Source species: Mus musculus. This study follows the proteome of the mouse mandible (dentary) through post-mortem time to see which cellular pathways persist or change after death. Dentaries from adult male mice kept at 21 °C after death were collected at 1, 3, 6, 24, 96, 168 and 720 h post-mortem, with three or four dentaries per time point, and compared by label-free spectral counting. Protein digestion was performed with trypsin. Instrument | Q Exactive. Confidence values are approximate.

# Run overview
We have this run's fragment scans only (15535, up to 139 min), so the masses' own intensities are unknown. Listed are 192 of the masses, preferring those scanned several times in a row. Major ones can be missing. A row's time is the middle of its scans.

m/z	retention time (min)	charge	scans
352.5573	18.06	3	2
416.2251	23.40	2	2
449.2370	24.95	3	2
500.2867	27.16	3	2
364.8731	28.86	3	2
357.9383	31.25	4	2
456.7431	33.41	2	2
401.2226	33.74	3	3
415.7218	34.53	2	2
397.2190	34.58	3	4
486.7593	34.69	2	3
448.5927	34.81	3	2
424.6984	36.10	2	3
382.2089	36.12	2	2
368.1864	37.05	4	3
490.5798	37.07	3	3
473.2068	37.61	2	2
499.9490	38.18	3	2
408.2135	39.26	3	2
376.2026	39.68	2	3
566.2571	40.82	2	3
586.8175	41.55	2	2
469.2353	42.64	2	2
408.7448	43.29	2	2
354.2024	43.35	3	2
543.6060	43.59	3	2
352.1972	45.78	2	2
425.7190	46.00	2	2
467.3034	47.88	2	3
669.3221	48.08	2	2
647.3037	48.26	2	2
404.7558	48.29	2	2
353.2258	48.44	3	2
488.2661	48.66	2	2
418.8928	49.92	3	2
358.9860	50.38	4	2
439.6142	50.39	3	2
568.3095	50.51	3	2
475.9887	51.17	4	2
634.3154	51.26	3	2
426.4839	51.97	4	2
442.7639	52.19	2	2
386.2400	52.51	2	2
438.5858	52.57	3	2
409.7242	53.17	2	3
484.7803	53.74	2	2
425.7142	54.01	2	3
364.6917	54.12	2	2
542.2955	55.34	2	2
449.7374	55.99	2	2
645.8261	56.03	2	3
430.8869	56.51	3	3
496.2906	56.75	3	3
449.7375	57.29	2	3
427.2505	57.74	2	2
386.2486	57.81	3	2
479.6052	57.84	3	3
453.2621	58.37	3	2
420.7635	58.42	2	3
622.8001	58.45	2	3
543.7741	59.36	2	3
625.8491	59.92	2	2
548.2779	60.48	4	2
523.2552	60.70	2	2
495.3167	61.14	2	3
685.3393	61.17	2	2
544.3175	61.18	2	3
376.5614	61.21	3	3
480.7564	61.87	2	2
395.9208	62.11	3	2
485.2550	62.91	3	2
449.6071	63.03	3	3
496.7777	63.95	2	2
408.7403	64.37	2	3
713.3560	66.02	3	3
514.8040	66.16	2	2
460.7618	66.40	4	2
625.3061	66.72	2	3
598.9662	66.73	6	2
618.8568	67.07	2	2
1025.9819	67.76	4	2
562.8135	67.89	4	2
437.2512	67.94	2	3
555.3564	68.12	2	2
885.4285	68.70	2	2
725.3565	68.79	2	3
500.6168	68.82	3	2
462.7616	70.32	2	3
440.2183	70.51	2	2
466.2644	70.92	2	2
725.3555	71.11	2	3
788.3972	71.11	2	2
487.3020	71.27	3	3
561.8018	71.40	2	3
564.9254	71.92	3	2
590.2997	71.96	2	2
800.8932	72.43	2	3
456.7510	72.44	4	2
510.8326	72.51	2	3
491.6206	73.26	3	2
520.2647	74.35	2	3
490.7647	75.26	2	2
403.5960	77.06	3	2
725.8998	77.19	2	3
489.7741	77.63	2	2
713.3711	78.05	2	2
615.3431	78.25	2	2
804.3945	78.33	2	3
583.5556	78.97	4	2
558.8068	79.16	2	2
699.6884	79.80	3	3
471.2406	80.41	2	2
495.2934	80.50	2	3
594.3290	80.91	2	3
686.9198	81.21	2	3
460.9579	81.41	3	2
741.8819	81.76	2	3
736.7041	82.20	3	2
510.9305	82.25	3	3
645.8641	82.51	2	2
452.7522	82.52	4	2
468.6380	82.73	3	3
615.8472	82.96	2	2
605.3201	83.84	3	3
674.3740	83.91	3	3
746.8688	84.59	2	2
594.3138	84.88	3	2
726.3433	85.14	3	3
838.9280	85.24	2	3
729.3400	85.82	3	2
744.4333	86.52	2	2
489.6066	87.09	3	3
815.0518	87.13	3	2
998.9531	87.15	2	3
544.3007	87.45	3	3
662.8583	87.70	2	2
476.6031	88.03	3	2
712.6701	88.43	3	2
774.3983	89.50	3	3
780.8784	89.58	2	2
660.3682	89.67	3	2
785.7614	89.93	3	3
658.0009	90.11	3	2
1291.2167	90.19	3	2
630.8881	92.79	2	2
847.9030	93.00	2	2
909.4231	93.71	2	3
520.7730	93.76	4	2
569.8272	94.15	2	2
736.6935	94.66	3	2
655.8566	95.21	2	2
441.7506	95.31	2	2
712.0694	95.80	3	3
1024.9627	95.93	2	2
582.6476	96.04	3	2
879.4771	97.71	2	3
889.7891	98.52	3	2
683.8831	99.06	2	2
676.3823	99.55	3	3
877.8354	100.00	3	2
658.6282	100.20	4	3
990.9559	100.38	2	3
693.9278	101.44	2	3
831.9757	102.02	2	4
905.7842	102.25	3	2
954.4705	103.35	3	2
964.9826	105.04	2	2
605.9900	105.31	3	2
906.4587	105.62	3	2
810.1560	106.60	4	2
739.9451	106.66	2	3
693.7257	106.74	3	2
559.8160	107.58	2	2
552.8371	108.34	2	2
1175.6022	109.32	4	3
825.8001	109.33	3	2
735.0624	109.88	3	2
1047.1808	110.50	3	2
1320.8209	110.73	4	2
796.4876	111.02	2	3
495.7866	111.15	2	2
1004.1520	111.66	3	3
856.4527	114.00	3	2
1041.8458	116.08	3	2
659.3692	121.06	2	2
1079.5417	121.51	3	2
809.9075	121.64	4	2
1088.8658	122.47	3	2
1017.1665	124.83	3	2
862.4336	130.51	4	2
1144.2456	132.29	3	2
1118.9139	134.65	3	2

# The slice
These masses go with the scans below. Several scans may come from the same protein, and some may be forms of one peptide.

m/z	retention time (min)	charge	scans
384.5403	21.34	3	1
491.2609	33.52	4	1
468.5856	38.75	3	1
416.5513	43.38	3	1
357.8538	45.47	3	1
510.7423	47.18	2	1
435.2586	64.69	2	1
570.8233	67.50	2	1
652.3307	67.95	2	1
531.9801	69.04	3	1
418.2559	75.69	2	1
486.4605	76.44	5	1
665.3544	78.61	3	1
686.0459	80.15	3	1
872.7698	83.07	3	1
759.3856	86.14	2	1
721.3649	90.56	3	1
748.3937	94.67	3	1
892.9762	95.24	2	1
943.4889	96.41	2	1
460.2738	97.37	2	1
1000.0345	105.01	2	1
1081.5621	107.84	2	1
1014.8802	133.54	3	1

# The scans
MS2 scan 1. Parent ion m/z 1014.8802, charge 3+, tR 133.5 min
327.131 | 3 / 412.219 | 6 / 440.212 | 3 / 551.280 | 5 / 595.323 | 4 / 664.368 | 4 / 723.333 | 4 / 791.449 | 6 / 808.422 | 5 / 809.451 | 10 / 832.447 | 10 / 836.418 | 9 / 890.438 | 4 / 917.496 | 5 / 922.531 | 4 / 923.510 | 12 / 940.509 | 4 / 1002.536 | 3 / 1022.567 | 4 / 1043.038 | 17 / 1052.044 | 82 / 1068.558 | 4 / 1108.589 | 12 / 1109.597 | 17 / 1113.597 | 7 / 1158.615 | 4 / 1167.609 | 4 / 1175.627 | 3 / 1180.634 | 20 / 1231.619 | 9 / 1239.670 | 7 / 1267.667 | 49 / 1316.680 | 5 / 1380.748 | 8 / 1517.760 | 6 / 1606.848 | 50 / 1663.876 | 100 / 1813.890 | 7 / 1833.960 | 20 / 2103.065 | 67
Labelled peaks:
327.131  PGDG internal
440.212  PGDGI internal
551.280  y5
595.323  b7-H2O
664.368  y6
809.451  b9-H2O
832.447  y16^2
917.496  y18^2
922.531  b10-H2O
923.510  y8
1022.567  y9
1043.038  y21-H2O^2
1052.044  y21^2
1108.589  y22^2
1109.597  y10
1180.634  y11
1267.667  y12
1380.748  y13
1606.848  y15
1663.876  y16
1833.960  y18
2103.065  y21
First choice: AGGVQTVTLIPGDGIGPEISASVMKIFDAAK
Estimated confidence: high
From: Isocitrate dehydrogenase [NAD] subunit alpha, mitochondrial (Idh3a, Q9D6R2)

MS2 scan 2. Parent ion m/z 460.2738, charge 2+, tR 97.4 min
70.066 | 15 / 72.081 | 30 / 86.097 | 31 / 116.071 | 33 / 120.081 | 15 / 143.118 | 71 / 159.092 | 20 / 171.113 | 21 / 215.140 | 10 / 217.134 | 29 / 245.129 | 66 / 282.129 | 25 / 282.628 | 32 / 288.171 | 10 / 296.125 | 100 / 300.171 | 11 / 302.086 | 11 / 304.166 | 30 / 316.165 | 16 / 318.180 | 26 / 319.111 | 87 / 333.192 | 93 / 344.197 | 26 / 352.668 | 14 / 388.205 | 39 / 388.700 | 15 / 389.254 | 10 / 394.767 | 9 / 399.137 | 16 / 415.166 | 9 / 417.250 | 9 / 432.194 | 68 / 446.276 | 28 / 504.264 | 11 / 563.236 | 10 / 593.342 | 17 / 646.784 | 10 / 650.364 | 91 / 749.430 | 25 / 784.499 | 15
Labelled peaks:
72.081  imm. V
86.097  imm. L/I
120.081  imm. F
143.118  a2
159.092  imm. W
171.113  b2
304.166  VGF internal
316.165  y2-NH3
318.180  GFL internal
333.192  y2
417.250  LVGF internal
446.276  y3
593.342  y4
650.364  y5
749.430  y6
First choice: GLVGFLWK
Estimated confidence: very high
From: Nidogen-1 (Nid1, P10493)

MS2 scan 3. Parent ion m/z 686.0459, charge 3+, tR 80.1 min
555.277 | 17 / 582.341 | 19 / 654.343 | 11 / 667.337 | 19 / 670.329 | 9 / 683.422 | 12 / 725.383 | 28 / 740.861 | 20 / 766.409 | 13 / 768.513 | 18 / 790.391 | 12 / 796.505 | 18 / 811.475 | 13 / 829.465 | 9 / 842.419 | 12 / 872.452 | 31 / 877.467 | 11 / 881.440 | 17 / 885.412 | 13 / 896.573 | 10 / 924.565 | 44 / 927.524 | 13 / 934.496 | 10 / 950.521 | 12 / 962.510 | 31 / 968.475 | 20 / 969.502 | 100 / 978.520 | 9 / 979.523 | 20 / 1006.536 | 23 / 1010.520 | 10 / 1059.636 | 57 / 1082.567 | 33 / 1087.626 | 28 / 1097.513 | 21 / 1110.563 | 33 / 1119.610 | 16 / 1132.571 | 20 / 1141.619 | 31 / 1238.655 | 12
Labelled peaks:
555.277  y5
654.343  y6
683.422  b6
725.383  y7
768.513  a7
796.505  b7
872.452  y8
877.467  y16-H2O^2
896.573  a8
924.565  b8
950.521  y17^2
969.502  y9
1059.636  a9
1087.626  b9
1132.571  y10
First choice: RKVLEGLQYPFAVTSYGK
Estimated confidence: very high
From: Nidogen-1 (Nid1, P10493)

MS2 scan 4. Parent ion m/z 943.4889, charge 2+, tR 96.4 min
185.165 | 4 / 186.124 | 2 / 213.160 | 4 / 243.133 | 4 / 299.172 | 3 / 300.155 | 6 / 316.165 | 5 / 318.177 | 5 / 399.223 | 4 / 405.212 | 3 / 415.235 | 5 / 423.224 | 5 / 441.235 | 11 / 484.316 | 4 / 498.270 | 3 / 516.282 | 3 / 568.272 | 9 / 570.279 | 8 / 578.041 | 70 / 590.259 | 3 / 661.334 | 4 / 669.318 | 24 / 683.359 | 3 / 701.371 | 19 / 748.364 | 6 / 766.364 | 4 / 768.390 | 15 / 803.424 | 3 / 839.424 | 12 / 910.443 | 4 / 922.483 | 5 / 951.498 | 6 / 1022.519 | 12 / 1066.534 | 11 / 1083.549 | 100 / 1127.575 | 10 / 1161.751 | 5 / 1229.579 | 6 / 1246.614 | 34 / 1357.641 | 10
Labelled peaks:
185.165  a2
186.124  GK internal
213.160  b2
243.133  LE internal
299.172  GLQ internal
300.155  LEG internal
316.165  PFA internal
318.177  y3
399.223  b4
405.212  LQY internal
415.235  PFAV internal
516.282  PFAVT internal
568.272  y5
669.318  y6
768.390  y7
803.424  b7
839.424  y8
1083.549  y10
1229.579  y11-NH3
1246.614  y11
1357.641  y12-NH3
First choice: VLEGLQYPFAVTSYGKN
Estimated confidence: very high
From: Nidogen-1 (Nid1, P10493)

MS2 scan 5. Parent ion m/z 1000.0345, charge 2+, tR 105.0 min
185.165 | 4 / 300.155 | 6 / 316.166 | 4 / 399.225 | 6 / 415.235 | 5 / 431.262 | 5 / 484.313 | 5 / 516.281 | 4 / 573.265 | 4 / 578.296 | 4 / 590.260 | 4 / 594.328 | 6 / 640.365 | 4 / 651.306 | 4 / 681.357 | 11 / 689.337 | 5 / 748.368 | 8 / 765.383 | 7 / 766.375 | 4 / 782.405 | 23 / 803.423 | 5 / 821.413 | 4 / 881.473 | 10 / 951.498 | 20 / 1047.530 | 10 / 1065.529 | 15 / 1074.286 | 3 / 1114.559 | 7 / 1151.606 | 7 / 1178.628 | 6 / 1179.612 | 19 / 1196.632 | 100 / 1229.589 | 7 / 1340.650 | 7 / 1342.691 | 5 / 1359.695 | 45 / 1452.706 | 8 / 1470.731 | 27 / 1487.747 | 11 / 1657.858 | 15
Compared with scan 4, the neutral mass is about 113.09 Da heavier. Shared peaks include that scan's b4 and b7. Shifted by that mass: that scan's y3 to 431.262 (y4 here), y5 to 681.357 (y6 here), y6 to 782.405 (y7 here), y7 to 881.473 (y8 here), y10 to 1196.632 (y11 here).
Labelled peaks:
185.165  a2
300.155  LEG internal
316.166  PFA internal
399.225  b4
415.235  PFAV internal
431.262  y4
516.281  PFAVT internal
594.328  y5
640.365  b6
681.357  y6
765.383  y7-NH3
782.405  y7
803.423  b7
881.473  y8
1178.628  y11-H2O
1179.612  y11-NH3
1196.632  y11
1359.695  y12
1470.731  y13-NH3
1487.747  y13
1657.858  y15
First choice: VLEGLQYPFAVTSYGKNL
Estimated confidence: very high
From: Nidogen-1 (Nid1, P10493)

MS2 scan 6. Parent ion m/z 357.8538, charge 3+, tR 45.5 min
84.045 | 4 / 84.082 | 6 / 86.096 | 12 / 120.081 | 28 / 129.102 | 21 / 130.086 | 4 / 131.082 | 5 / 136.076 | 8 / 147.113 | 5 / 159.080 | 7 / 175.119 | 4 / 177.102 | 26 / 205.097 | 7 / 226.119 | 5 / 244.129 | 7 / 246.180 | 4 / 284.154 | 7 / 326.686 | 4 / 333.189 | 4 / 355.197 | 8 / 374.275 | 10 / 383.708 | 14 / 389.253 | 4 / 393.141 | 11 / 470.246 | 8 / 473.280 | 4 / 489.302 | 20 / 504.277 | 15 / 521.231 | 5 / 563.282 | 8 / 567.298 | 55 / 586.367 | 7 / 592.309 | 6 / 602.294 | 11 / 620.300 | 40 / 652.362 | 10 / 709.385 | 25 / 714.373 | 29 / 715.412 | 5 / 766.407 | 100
Labelled peaks:
84.082  imm. K-NH3
120.081  imm. F
129.102  y1-H2O
130.086  y1-NH3
131.082  a2
136.076  imm. Y
147.113  y1
177.102  GF-CO internal
205.097  GF internal
244.129  DK internal
246.180  y2
326.686  y5^2
355.197  y6^2
374.275  y3
383.708  y7^2
393.141  GGYD internal
489.302  y4
652.362  y5
709.385  y6
766.407  y7
First choice: TGFGGYDKVK
Estimated confidence: very high
From: Synaptic vesicle membrane protein VAT-1 homolog (Vat1, Q62465)

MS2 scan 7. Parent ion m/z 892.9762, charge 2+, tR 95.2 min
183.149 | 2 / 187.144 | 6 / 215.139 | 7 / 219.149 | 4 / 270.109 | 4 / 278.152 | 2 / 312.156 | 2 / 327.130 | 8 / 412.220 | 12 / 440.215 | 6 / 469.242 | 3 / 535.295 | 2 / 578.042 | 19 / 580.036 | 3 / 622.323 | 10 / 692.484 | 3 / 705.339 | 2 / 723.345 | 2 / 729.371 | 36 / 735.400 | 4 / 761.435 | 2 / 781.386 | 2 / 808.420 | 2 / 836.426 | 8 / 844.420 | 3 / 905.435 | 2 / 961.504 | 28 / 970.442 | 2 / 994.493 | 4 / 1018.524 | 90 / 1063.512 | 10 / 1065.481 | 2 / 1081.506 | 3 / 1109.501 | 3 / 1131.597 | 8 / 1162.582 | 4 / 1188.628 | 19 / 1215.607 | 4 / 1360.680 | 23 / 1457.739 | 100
Labelled peaks:
187.144  a2
215.139  b2
270.109  PGD internal
278.152  y2
327.130  PGDG internal
440.215  PGDGI internal
535.295  y5
622.323  y6
729.371  y15^2
735.400  y7
961.504  y9
1018.524  y10
1131.597  y11
1188.628  y12
1360.680  y14
1457.739  y15
First choice: TLIPGDGIGPEISASVMK
Estimated confidence: very high
From: Isocitrate dehydrogenase [NAD] subunit alpha, mitochondrial (Idh3a, Q9D6R2)

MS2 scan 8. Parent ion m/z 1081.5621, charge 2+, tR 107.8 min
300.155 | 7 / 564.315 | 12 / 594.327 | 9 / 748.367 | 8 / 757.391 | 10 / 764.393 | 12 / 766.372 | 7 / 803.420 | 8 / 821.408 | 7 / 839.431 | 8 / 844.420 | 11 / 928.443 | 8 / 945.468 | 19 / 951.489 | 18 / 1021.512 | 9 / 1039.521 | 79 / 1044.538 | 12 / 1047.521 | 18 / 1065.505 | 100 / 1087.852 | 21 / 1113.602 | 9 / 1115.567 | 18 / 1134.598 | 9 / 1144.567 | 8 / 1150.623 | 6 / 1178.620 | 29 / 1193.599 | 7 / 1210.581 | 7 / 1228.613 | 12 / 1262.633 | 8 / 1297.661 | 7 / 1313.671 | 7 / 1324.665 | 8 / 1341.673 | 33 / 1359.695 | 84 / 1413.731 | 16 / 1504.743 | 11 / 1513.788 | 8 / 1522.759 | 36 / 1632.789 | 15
Compared with scan 5, this peptide measures about 163.06 Da heavier. The peaks in common include scan 5's b7. Shifted by that mass: that scan's y4 to 594.327 (y5 here), y5 to 757.391 (y6 here), y6 to 844.420 (y7 here), y7 to 945.468 (y8 here), y8 to 1044.538 (y9 here).
Labelled peaks:
300.155  LEG internal
594.327  y5
757.391  y6
803.420  b7
844.420  y7
928.443  y8-NH3
945.468  y8
1044.538  y9
1115.567  y10
1262.633  y11
1341.673  y12-H2O
1359.695  y12
1504.743  y13-H2O
1522.759  y13
1632.789  y14-H2O
First choice: VLEGLQYPFAVTSYGKNLY
Estimated confidence: very high
From: Nidogen-1 (Nid1, P10493)

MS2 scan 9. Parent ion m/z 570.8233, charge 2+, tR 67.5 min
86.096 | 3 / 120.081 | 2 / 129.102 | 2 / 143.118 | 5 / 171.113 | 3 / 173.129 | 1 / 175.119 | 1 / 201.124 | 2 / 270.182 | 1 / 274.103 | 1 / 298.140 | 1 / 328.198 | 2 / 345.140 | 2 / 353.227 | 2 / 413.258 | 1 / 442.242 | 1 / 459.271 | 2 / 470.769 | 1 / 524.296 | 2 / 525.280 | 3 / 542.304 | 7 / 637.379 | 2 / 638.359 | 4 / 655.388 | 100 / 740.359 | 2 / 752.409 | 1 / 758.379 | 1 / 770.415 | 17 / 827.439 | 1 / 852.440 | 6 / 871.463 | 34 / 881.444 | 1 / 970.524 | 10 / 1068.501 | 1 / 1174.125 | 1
Labelled peaks:
86.096  imm. L/I
143.118  a2
171.113  b2
173.129  VT-CO internal
201.124  VT internal
270.182  b3
328.198  y6^2
353.227  PVR internal
442.242  y4-NH3
459.271  y4
524.296  PVRGN internal
638.359  y6-NH3
655.388  y6
752.409  y7-H2O
770.415  y7
871.463  y8
970.524  y9
First choice: GIVTDPVRGNL
Estimated confidence: very high
From: Nidogen-1 (Nid1, P10493)

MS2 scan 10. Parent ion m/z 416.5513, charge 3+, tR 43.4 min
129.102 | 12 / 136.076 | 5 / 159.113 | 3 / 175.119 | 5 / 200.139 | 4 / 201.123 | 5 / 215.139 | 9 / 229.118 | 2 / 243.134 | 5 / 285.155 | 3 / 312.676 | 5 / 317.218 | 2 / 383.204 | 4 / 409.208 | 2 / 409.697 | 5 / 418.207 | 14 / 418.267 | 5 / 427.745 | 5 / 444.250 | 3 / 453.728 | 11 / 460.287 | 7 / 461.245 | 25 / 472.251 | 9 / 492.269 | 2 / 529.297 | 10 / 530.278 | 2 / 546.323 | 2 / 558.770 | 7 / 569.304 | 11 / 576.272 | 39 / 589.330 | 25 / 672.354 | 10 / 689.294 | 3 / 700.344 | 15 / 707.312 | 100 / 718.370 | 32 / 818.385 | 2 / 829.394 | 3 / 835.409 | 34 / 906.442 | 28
Labelled peaks:
175.119  y1
200.139  AK internal
201.123  EV-CO internal
215.139  a2
229.118  EV internal
243.134  b2
409.697  y7-NH3^2
418.207  y7^2
453.728  y8^2
461.245  y4
558.770  y10-H2O^2
576.272  y5
707.312  y6
818.385  y7-NH3
835.409  y7
906.442  y8
First choice: IEVAKMDGTQR
Estimated confidence: very high
From: Nidogen-1 (Nid1, P10493)

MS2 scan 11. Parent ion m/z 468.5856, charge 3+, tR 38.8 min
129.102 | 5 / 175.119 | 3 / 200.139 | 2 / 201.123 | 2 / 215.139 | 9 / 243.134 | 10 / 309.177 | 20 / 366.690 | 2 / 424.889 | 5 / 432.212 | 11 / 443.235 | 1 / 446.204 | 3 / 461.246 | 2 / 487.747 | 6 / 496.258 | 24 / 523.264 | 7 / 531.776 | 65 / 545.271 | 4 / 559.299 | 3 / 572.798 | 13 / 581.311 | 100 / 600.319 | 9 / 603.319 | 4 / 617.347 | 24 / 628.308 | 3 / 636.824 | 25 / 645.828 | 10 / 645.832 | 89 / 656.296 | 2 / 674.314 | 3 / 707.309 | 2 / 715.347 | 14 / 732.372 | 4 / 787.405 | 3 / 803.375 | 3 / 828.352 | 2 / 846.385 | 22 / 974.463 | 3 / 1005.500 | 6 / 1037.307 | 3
Compared with scan 10, the neutral mass is about 156.10 Da heavier. The peaks in common include that scan's b2 and y1. Moved by the same mass, divided by the ion's charge: scan 10's y4 to 617.347 (y5 here), y5 to 732.372 (y6 here), y7^2 to 496.258 (y8^2 here), y8^2 to 531.776 (y9^2 here).
Labelled peaks:
175.119  y1
200.139  AK internal
215.139  a2
243.134  b2
309.177  y5^2
366.690  y6^2
432.212  y7^2
443.235  GTQR internal
446.204  AKMD internal
487.747  y8-NH3^2
496.258  y8^2
523.264  y9-NH3^2
531.776  y9^2
572.798  y10-NH3^2
581.311  y10^2
600.319  y5-NH3
617.347  y5
636.824  y11-H2O^2
645.832  y11^2
715.347  y6-NH3
732.372  y6
787.405  b7
846.385  y7-NH3
First choice: IEVAKMDGTQRR
Estimated confidence: very high
From: Nidogen-1 (Nid1, P10493)

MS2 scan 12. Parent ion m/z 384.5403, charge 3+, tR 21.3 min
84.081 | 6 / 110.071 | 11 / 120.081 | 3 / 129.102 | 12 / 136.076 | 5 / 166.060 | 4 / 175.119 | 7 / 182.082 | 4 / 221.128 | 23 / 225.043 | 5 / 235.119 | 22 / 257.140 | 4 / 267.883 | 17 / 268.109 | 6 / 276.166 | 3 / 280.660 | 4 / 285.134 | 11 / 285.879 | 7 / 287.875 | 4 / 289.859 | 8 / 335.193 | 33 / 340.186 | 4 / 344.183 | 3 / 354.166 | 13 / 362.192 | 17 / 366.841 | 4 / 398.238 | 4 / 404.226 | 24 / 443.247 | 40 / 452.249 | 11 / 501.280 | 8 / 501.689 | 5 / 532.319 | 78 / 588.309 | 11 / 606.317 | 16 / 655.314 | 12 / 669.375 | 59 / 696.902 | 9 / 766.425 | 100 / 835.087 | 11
Labelled peaks:
84.081  imm. K-NH3
110.071  imm. H
120.081  imm. F
175.119  y1
221.128  a2
235.119  HP internal
257.140  FH-CO internal
276.166  y2
285.134  FH internal
335.193  y5^2
404.226  y3
443.247  y7-H2O^2
452.249  y7^2
532.319  y4
669.375  y5
766.425  y6
First choice: TFHPHKQTR
Estimated confidence: very high
From: Nidogen-1 (Nid1, P10493)

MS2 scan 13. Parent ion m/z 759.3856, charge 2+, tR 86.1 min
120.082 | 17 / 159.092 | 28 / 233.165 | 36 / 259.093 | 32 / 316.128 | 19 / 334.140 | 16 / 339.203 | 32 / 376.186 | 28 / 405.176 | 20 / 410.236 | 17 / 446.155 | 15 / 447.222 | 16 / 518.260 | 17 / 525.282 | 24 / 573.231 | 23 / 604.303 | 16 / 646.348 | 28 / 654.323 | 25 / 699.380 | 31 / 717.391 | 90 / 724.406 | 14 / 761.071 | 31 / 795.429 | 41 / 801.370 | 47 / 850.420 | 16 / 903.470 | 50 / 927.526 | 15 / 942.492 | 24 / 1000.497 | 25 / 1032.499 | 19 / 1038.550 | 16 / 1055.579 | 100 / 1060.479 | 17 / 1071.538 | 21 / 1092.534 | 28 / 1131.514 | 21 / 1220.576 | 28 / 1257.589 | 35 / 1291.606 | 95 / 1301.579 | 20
Labelled peaks:
120.082  imm. F
159.092  imm. W
233.165  a2
259.093  y2-H2O
316.128  WE internal
334.140  FDA internal
376.186  b3
405.176  FDAA internal
410.236  APIQ internal
447.222  b4
518.260  b5
573.231  y4-H2O
646.348  b6
654.323  PIQWE internal
699.380  b7-H2O
717.391  b7
801.370  y6
927.526  b9
1000.497  y8
1038.550  b10-NH3
1055.579  b10
1071.538  y9
1257.589  y11
First choice: IFDAAKAPIQWEE
Estimated confidence: very high
From: Isocitrate dehydrogenase [NAD] subunit alpha, mitochondrial (Idh3a, Q9D6R2)

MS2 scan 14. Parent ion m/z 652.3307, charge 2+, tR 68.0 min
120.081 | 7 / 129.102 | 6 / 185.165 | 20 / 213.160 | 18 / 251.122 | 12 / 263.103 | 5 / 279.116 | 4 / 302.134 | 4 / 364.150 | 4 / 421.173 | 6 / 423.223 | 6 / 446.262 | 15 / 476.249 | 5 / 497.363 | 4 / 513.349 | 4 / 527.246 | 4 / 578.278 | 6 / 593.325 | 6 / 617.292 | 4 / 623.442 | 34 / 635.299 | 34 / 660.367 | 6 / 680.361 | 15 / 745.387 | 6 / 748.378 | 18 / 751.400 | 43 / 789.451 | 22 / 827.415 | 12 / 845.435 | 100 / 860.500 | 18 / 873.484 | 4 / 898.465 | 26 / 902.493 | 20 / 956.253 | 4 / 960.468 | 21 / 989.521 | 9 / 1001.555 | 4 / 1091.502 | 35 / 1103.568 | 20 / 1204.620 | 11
Labelled peaks:
129.102  y1-H2O
185.165  a2
213.160  b2
423.223  y9^2
527.246  PLGGSD internal
578.278  y6
617.292  y7-H2O
635.299  y7
748.378  y8
845.435  y9
960.468  y10
1091.502  y11
First choice: IVMDPLGGSDTAK
Estimated confidence: very high
From: Synaptic vesicle membrane protein VAT-1 homolog (Vat1, Q62465)

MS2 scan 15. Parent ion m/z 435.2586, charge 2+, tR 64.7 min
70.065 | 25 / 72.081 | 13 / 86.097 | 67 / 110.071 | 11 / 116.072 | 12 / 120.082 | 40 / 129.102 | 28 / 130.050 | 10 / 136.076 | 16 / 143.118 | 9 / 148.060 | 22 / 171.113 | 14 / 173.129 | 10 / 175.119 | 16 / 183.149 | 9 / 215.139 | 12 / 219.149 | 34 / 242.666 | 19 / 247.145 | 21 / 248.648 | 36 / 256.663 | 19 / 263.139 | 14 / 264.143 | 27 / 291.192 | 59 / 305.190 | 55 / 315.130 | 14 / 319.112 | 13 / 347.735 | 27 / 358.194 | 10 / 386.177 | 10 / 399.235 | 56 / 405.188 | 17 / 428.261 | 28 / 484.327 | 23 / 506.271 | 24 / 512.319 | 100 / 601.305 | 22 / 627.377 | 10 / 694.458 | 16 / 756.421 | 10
Labelled peaks:
70.065  imm. P
86.097  imm. L/I
130.050  y1-H2O
148.060  y1
215.139  a2
256.663  b4^2
305.190  b5^2
358.194  y3
399.235  b3
484.327  a4
512.319  b4
627.377  y5
756.421  y6
First choice: IERLPLE
Estimated confidence: very high
From: Nidogen-1 (Nid1, P10493)

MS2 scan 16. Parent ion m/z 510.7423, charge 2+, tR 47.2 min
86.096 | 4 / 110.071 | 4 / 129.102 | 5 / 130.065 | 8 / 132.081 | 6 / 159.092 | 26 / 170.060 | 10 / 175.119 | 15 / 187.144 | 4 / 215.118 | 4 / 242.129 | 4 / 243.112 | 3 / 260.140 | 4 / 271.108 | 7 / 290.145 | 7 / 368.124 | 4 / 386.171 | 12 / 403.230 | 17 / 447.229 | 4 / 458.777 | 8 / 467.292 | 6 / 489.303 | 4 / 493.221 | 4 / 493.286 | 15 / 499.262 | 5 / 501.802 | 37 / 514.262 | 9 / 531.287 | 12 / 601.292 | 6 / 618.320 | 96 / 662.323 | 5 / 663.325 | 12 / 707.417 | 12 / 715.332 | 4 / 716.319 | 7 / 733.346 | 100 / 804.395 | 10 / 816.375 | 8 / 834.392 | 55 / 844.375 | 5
Labelled peaks:
86.096  imm. L/I
159.092  imm. W
175.119  y1
260.140  a2
290.145  y2
403.230  y3
514.262  y4-NH3
531.287  y4
601.292  y5-NH3
618.320  y5
715.332  y6-H2O
716.319  y6-NH3
733.346  y6
816.375  y7-H2O
834.392  y7
First choice: WTDSQLDR
Estimated confidence: very high
From: Nidogen-1 (Nid1, P10493)

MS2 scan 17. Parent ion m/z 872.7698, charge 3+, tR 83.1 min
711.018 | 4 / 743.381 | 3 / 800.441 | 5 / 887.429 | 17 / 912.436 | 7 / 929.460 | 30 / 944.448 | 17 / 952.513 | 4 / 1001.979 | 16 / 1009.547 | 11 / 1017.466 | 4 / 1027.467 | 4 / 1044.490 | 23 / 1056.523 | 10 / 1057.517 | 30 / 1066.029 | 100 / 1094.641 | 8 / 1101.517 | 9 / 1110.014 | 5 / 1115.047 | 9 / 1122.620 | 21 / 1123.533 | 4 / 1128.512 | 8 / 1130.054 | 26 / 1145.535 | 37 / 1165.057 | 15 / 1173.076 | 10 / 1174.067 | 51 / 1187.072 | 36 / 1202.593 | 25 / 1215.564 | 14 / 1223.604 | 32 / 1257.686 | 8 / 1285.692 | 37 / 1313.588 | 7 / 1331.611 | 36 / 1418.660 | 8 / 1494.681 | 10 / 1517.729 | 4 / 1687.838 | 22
Labelled peaks:
743.381  y6
912.436  y7-NH3
929.460  y7
1009.547  b10
1027.467  y8-NH3
1044.490  y8
1057.517  y17-NH3^2
1066.029  y17^2
1094.641  a11
1122.620  b11
1123.533  y18^2
1128.512  y9-NH3
1130.054  b19^2
1145.535  y9
1165.057  y19-H2O^2
1174.067  y19^2
1187.072  b20^2
1223.604  y20^2
1285.692  b12
1331.611  y10
1494.681  y11
1687.838  b15
First choice: GIVTDPVRGNLYWTDWNRDNPK
Estimated confidence: very high
From: Nidogen-1 (Nid1, P10493)

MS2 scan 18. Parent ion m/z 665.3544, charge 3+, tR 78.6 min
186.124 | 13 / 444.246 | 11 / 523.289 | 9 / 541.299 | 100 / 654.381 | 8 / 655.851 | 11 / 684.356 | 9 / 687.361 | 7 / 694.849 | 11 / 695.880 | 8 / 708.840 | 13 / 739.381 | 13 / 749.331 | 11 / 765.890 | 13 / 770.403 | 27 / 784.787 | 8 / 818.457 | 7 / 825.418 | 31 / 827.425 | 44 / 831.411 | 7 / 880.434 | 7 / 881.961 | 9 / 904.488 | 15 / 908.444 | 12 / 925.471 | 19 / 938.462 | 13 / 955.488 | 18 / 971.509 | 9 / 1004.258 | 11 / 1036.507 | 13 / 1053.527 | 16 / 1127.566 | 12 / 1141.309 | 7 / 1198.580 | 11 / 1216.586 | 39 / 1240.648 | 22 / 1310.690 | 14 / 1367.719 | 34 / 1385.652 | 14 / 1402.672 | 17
Labelled peaks:
186.124  a2
444.246  y4
523.289  y5-H2O
541.299  y5
654.381  y6
655.851  y12^2
684.356  b7
739.381  y14-H2O^2
880.434  b17-NH3^2
881.961  y17-H2O^2
971.509  y8
1310.690  y12
1367.719  y13
First choice: NVTAIQGPGGKWMIPPEAK
Estimated confidence: high
From: Isocitrate dehydrogenase [NAD] subunit alpha, mitochondrial (Idh3a, Q9D6R2)

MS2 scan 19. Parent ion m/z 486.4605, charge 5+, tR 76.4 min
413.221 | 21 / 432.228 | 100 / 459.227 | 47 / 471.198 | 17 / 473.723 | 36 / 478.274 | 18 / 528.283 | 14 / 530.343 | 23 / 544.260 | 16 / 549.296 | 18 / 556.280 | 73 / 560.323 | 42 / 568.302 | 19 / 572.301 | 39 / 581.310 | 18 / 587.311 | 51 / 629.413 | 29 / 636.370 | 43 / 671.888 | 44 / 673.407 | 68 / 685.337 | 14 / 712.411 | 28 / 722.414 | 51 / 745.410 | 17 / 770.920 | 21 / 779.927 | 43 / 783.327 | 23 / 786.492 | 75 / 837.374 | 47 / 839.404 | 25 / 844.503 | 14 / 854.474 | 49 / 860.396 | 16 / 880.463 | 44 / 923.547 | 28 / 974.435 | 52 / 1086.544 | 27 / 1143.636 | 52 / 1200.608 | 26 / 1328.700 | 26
Labelled peaks:
432.228  y4
459.227  b4
528.283  a5
549.296  y15^3
556.280  b5
560.323  y5
568.302  y16^3
587.311  y17^3
636.370  y11^2
671.888  y12^2
673.407  y6
722.414  y13^2
770.920  y14-H2O^2
779.927  y14^2
786.492  y7
880.463  y17^2
923.547  y8
1143.636  y10
First choice: IVMDPLGGSDTAKGYHLLKPMGK
Estimated confidence: very high
From: Synaptic vesicle membrane protein VAT-1 homolog (Vat1, Q62465)

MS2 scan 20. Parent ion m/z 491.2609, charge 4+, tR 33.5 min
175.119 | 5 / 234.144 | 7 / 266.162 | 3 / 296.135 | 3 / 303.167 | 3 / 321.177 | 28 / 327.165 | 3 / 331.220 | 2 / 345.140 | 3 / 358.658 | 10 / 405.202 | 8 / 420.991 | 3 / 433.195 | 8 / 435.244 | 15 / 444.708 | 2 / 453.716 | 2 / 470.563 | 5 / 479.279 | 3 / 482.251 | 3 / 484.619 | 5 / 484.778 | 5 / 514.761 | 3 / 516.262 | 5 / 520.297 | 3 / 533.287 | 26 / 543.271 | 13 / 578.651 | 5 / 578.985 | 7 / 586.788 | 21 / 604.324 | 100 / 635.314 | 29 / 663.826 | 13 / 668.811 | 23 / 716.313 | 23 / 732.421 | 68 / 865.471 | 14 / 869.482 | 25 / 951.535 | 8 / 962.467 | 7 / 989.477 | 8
Labelled peaks:
175.119  y1
266.162  HK internal
435.244  y7^2
453.716  b8-NH3^2
484.778  y8^2
516.262  y4-NH3
520.297  y9^2
533.287  y4
578.651  y15^3
578.985  y15^3+i
604.324  y5
732.421  y6
869.482  y7
First choice: NNHRSNVTAVHKANIMR
Estimated confidence: very high
From: Isocitrate dehydrogenase [NAD] subunit alpha, mitochondrial (Idh3a, Q9D6R2)

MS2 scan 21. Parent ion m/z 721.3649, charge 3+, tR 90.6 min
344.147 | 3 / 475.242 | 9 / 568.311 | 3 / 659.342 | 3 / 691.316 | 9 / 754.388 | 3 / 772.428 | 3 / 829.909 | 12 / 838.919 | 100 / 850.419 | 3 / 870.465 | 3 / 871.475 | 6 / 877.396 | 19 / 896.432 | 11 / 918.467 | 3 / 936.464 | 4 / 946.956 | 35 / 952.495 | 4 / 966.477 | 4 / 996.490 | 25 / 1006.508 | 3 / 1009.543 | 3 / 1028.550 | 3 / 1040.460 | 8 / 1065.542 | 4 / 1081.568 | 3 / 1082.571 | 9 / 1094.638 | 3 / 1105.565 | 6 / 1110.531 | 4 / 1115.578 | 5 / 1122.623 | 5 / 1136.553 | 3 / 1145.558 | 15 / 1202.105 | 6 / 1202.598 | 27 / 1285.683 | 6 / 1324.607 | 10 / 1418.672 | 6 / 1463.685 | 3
Compared with scan 17, this peptide measures about 454.21 Da lighter. Recurring here: that scan's b10, b11 and b12. Shifted by that mass, divided by the ion's charge: scan 17's y7 to 475.242 (y3 here), y9 to 691.316 (y5 here), y10 to 877.396 (y6 here), y11 to 1040.460 (y7 here), y17^2 to 838.919 (y13^2 here).
Labelled peaks:
475.242  y3
691.316  y5
829.909  y13-H2O^2
838.919  y13^2
877.396  y6
896.432  y14^2
946.956  y15^2
996.490  y16^2
1009.543  b10
1040.460  y7
1094.638  a11
1122.623  b11
1285.683  b12
1324.607  y10
1463.685  y11-NH3
First choice: GIVTDPVRGNLYWTDWNR
Estimated confidence: very high
From: Nidogen-1 (Nid1, P10493)

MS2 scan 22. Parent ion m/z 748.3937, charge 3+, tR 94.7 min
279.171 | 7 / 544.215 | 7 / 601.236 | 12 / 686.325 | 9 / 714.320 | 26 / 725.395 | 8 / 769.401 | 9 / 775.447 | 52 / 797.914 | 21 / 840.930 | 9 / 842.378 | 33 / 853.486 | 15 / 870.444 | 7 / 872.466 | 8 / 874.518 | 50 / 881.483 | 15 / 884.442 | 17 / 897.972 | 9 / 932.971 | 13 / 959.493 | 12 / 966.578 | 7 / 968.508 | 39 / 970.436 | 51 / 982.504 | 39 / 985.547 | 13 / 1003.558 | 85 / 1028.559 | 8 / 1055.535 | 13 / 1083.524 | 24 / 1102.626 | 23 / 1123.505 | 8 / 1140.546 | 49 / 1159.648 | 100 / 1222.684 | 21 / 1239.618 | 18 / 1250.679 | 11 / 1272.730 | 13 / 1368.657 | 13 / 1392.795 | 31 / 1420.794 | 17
Labelled peaks: nothing assigned
First choice: not identified

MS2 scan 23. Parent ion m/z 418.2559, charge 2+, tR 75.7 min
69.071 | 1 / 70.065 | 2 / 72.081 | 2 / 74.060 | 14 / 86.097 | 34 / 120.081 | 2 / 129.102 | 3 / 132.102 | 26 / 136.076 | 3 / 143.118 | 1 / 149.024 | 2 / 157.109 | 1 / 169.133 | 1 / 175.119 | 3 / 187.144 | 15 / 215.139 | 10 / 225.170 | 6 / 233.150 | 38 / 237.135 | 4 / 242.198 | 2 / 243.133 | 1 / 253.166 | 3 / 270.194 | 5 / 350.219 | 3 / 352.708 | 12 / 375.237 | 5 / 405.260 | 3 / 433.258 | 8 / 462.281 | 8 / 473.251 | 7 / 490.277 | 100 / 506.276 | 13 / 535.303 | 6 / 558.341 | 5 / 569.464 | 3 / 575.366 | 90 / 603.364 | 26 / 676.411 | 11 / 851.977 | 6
Labelled peaks:
74.060  imm. T
86.097  imm. L/I
132.102  y1
136.076  imm. Y
215.139  y2-H2O
233.150  y2
242.198  a2
253.166  b2-NH3
270.194  b2
352.708  b6^2
405.260  a3
433.258  b3
462.281  a4
473.251  b4-NH3
490.277  b4
575.366  a5
603.364  b5
First choice: RLYGITI
Estimated confidence: moderate
Next best: RIYGITI [very low]
From: Nidogen-1 (Nid1, P10493) (or a close relative)
Apparently also in the isolation window: VHIGQVIMSIR [z=3] - y1 175.119, b2 237.135, b3 350.219, y3 375.237, y4 506.276, b5 535.303

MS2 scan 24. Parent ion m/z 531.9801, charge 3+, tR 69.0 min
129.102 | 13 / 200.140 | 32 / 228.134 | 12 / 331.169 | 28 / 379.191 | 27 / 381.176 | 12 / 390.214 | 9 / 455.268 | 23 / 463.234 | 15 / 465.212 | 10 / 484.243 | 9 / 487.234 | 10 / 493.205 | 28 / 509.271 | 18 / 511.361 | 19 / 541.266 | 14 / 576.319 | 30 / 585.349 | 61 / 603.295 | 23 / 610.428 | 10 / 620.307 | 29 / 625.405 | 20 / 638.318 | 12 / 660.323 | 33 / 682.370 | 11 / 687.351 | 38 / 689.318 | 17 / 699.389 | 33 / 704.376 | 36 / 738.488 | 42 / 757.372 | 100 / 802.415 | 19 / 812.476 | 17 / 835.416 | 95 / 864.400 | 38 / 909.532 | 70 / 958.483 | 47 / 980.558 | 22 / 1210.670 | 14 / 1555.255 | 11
Labelled peaks:
200.140  a2
228.134  b2
379.191  y7^2
381.176  PGPE internal
484.243  PEKE internal
509.271  PGPEK internal
603.295  y5
625.405  b6
638.318  PGPEKE internal
660.323  y6
738.488  b7
757.372  y7
First choice: NIGKVLLVPGPEKET
Estimated confidence: high
From: Synaptic vesicle membrane protein VAT-1 homolog (Vat1, Q62465)
Apparently also in the isolation window: NLMQLNMAK [z=2] - y4 463.234, b4 487.234, y5 576.319, y6 704.376, y7 835.416

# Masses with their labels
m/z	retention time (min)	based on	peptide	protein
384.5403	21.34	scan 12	TFHPHKQTR	Nid1
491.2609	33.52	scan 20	NNHRSNVTAVHKANIMR	Idh3a
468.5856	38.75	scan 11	IEVAKMDGTQRR	Nid1
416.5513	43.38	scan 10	IEVAKMDGTQR	Nid1
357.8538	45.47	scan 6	TGFGGYDKVK	Vat1
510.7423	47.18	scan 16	WTDSQLDR	Nid1
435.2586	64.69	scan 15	IERLPLE	Nid1
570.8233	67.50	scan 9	GIVTDPVRGNL	Nid1
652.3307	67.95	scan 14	IVMDPLGGSDTAK	Vat1
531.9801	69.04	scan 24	NIGKVLLVPGPEKET	Vat1
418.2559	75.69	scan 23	RLYGITI (I or L uncertain)	Nid1 (or a close relative)
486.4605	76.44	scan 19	IVMDPLGGSDTAKGYHLLKPMGK	Vat1
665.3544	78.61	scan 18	NVTAIQGPGGKWMIPPEAK	Idh3a
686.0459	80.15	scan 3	RKVLEGLQYPFAVTSYGK	Nid1
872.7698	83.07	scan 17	GIVTDPVRGNLYWTDWNRDNPK	Nid1
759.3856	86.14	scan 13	IFDAAKAPIQWEE	Idh3a
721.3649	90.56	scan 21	GIVTDPVRGNLYWTDWNR	Nid1
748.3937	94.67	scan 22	unlabelled	-
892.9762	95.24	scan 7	TLIPGDGIGPEISASVMK	Idh3a
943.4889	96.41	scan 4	VLEGLQYPFAVTSYGKN	Nid1
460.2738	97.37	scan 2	GLVGFLWK	Nid1
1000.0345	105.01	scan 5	VLEGLQYPFAVTSYGKNL	Nid1
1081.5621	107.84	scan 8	VLEGLQYPFAVTSYGKNLY	Nid1
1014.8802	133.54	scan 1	AGGVQTVTLIPGDGIGPEISASVMKIFDAAK	Idh3a

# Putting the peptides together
- Scans 1, 7, 13, 18 and 20: 5 peptides of Isocitrate dehydrogenase [NAD] subunit alpha, mitochondrial (Idh3a, Q9D6R2). These scans cover residues 28-65, 67-85 and 189-205 of its 366 residues.
- Scans 2, 3, 4, 5, 8, 9, 10, 11, 12, 15, 16, 17, 21 and 23: 14 peptides of Nidogen-1 (Nid1, P10493). These scans cover residues 224-231, 952-958, 1035-1054, 1066-1087, 1142-1162 and 1184-1198 of its 1245 residues. 1 of the peptides could also come from a close relative.
- Scans 6, 14, 19 and 24: 4 peptides of Synaptic vesicle membrane protein VAT-1 homolog (Vat1, Q62465). These scans cover residues 67-76, 272-294 and 392-406 of its 406 residues.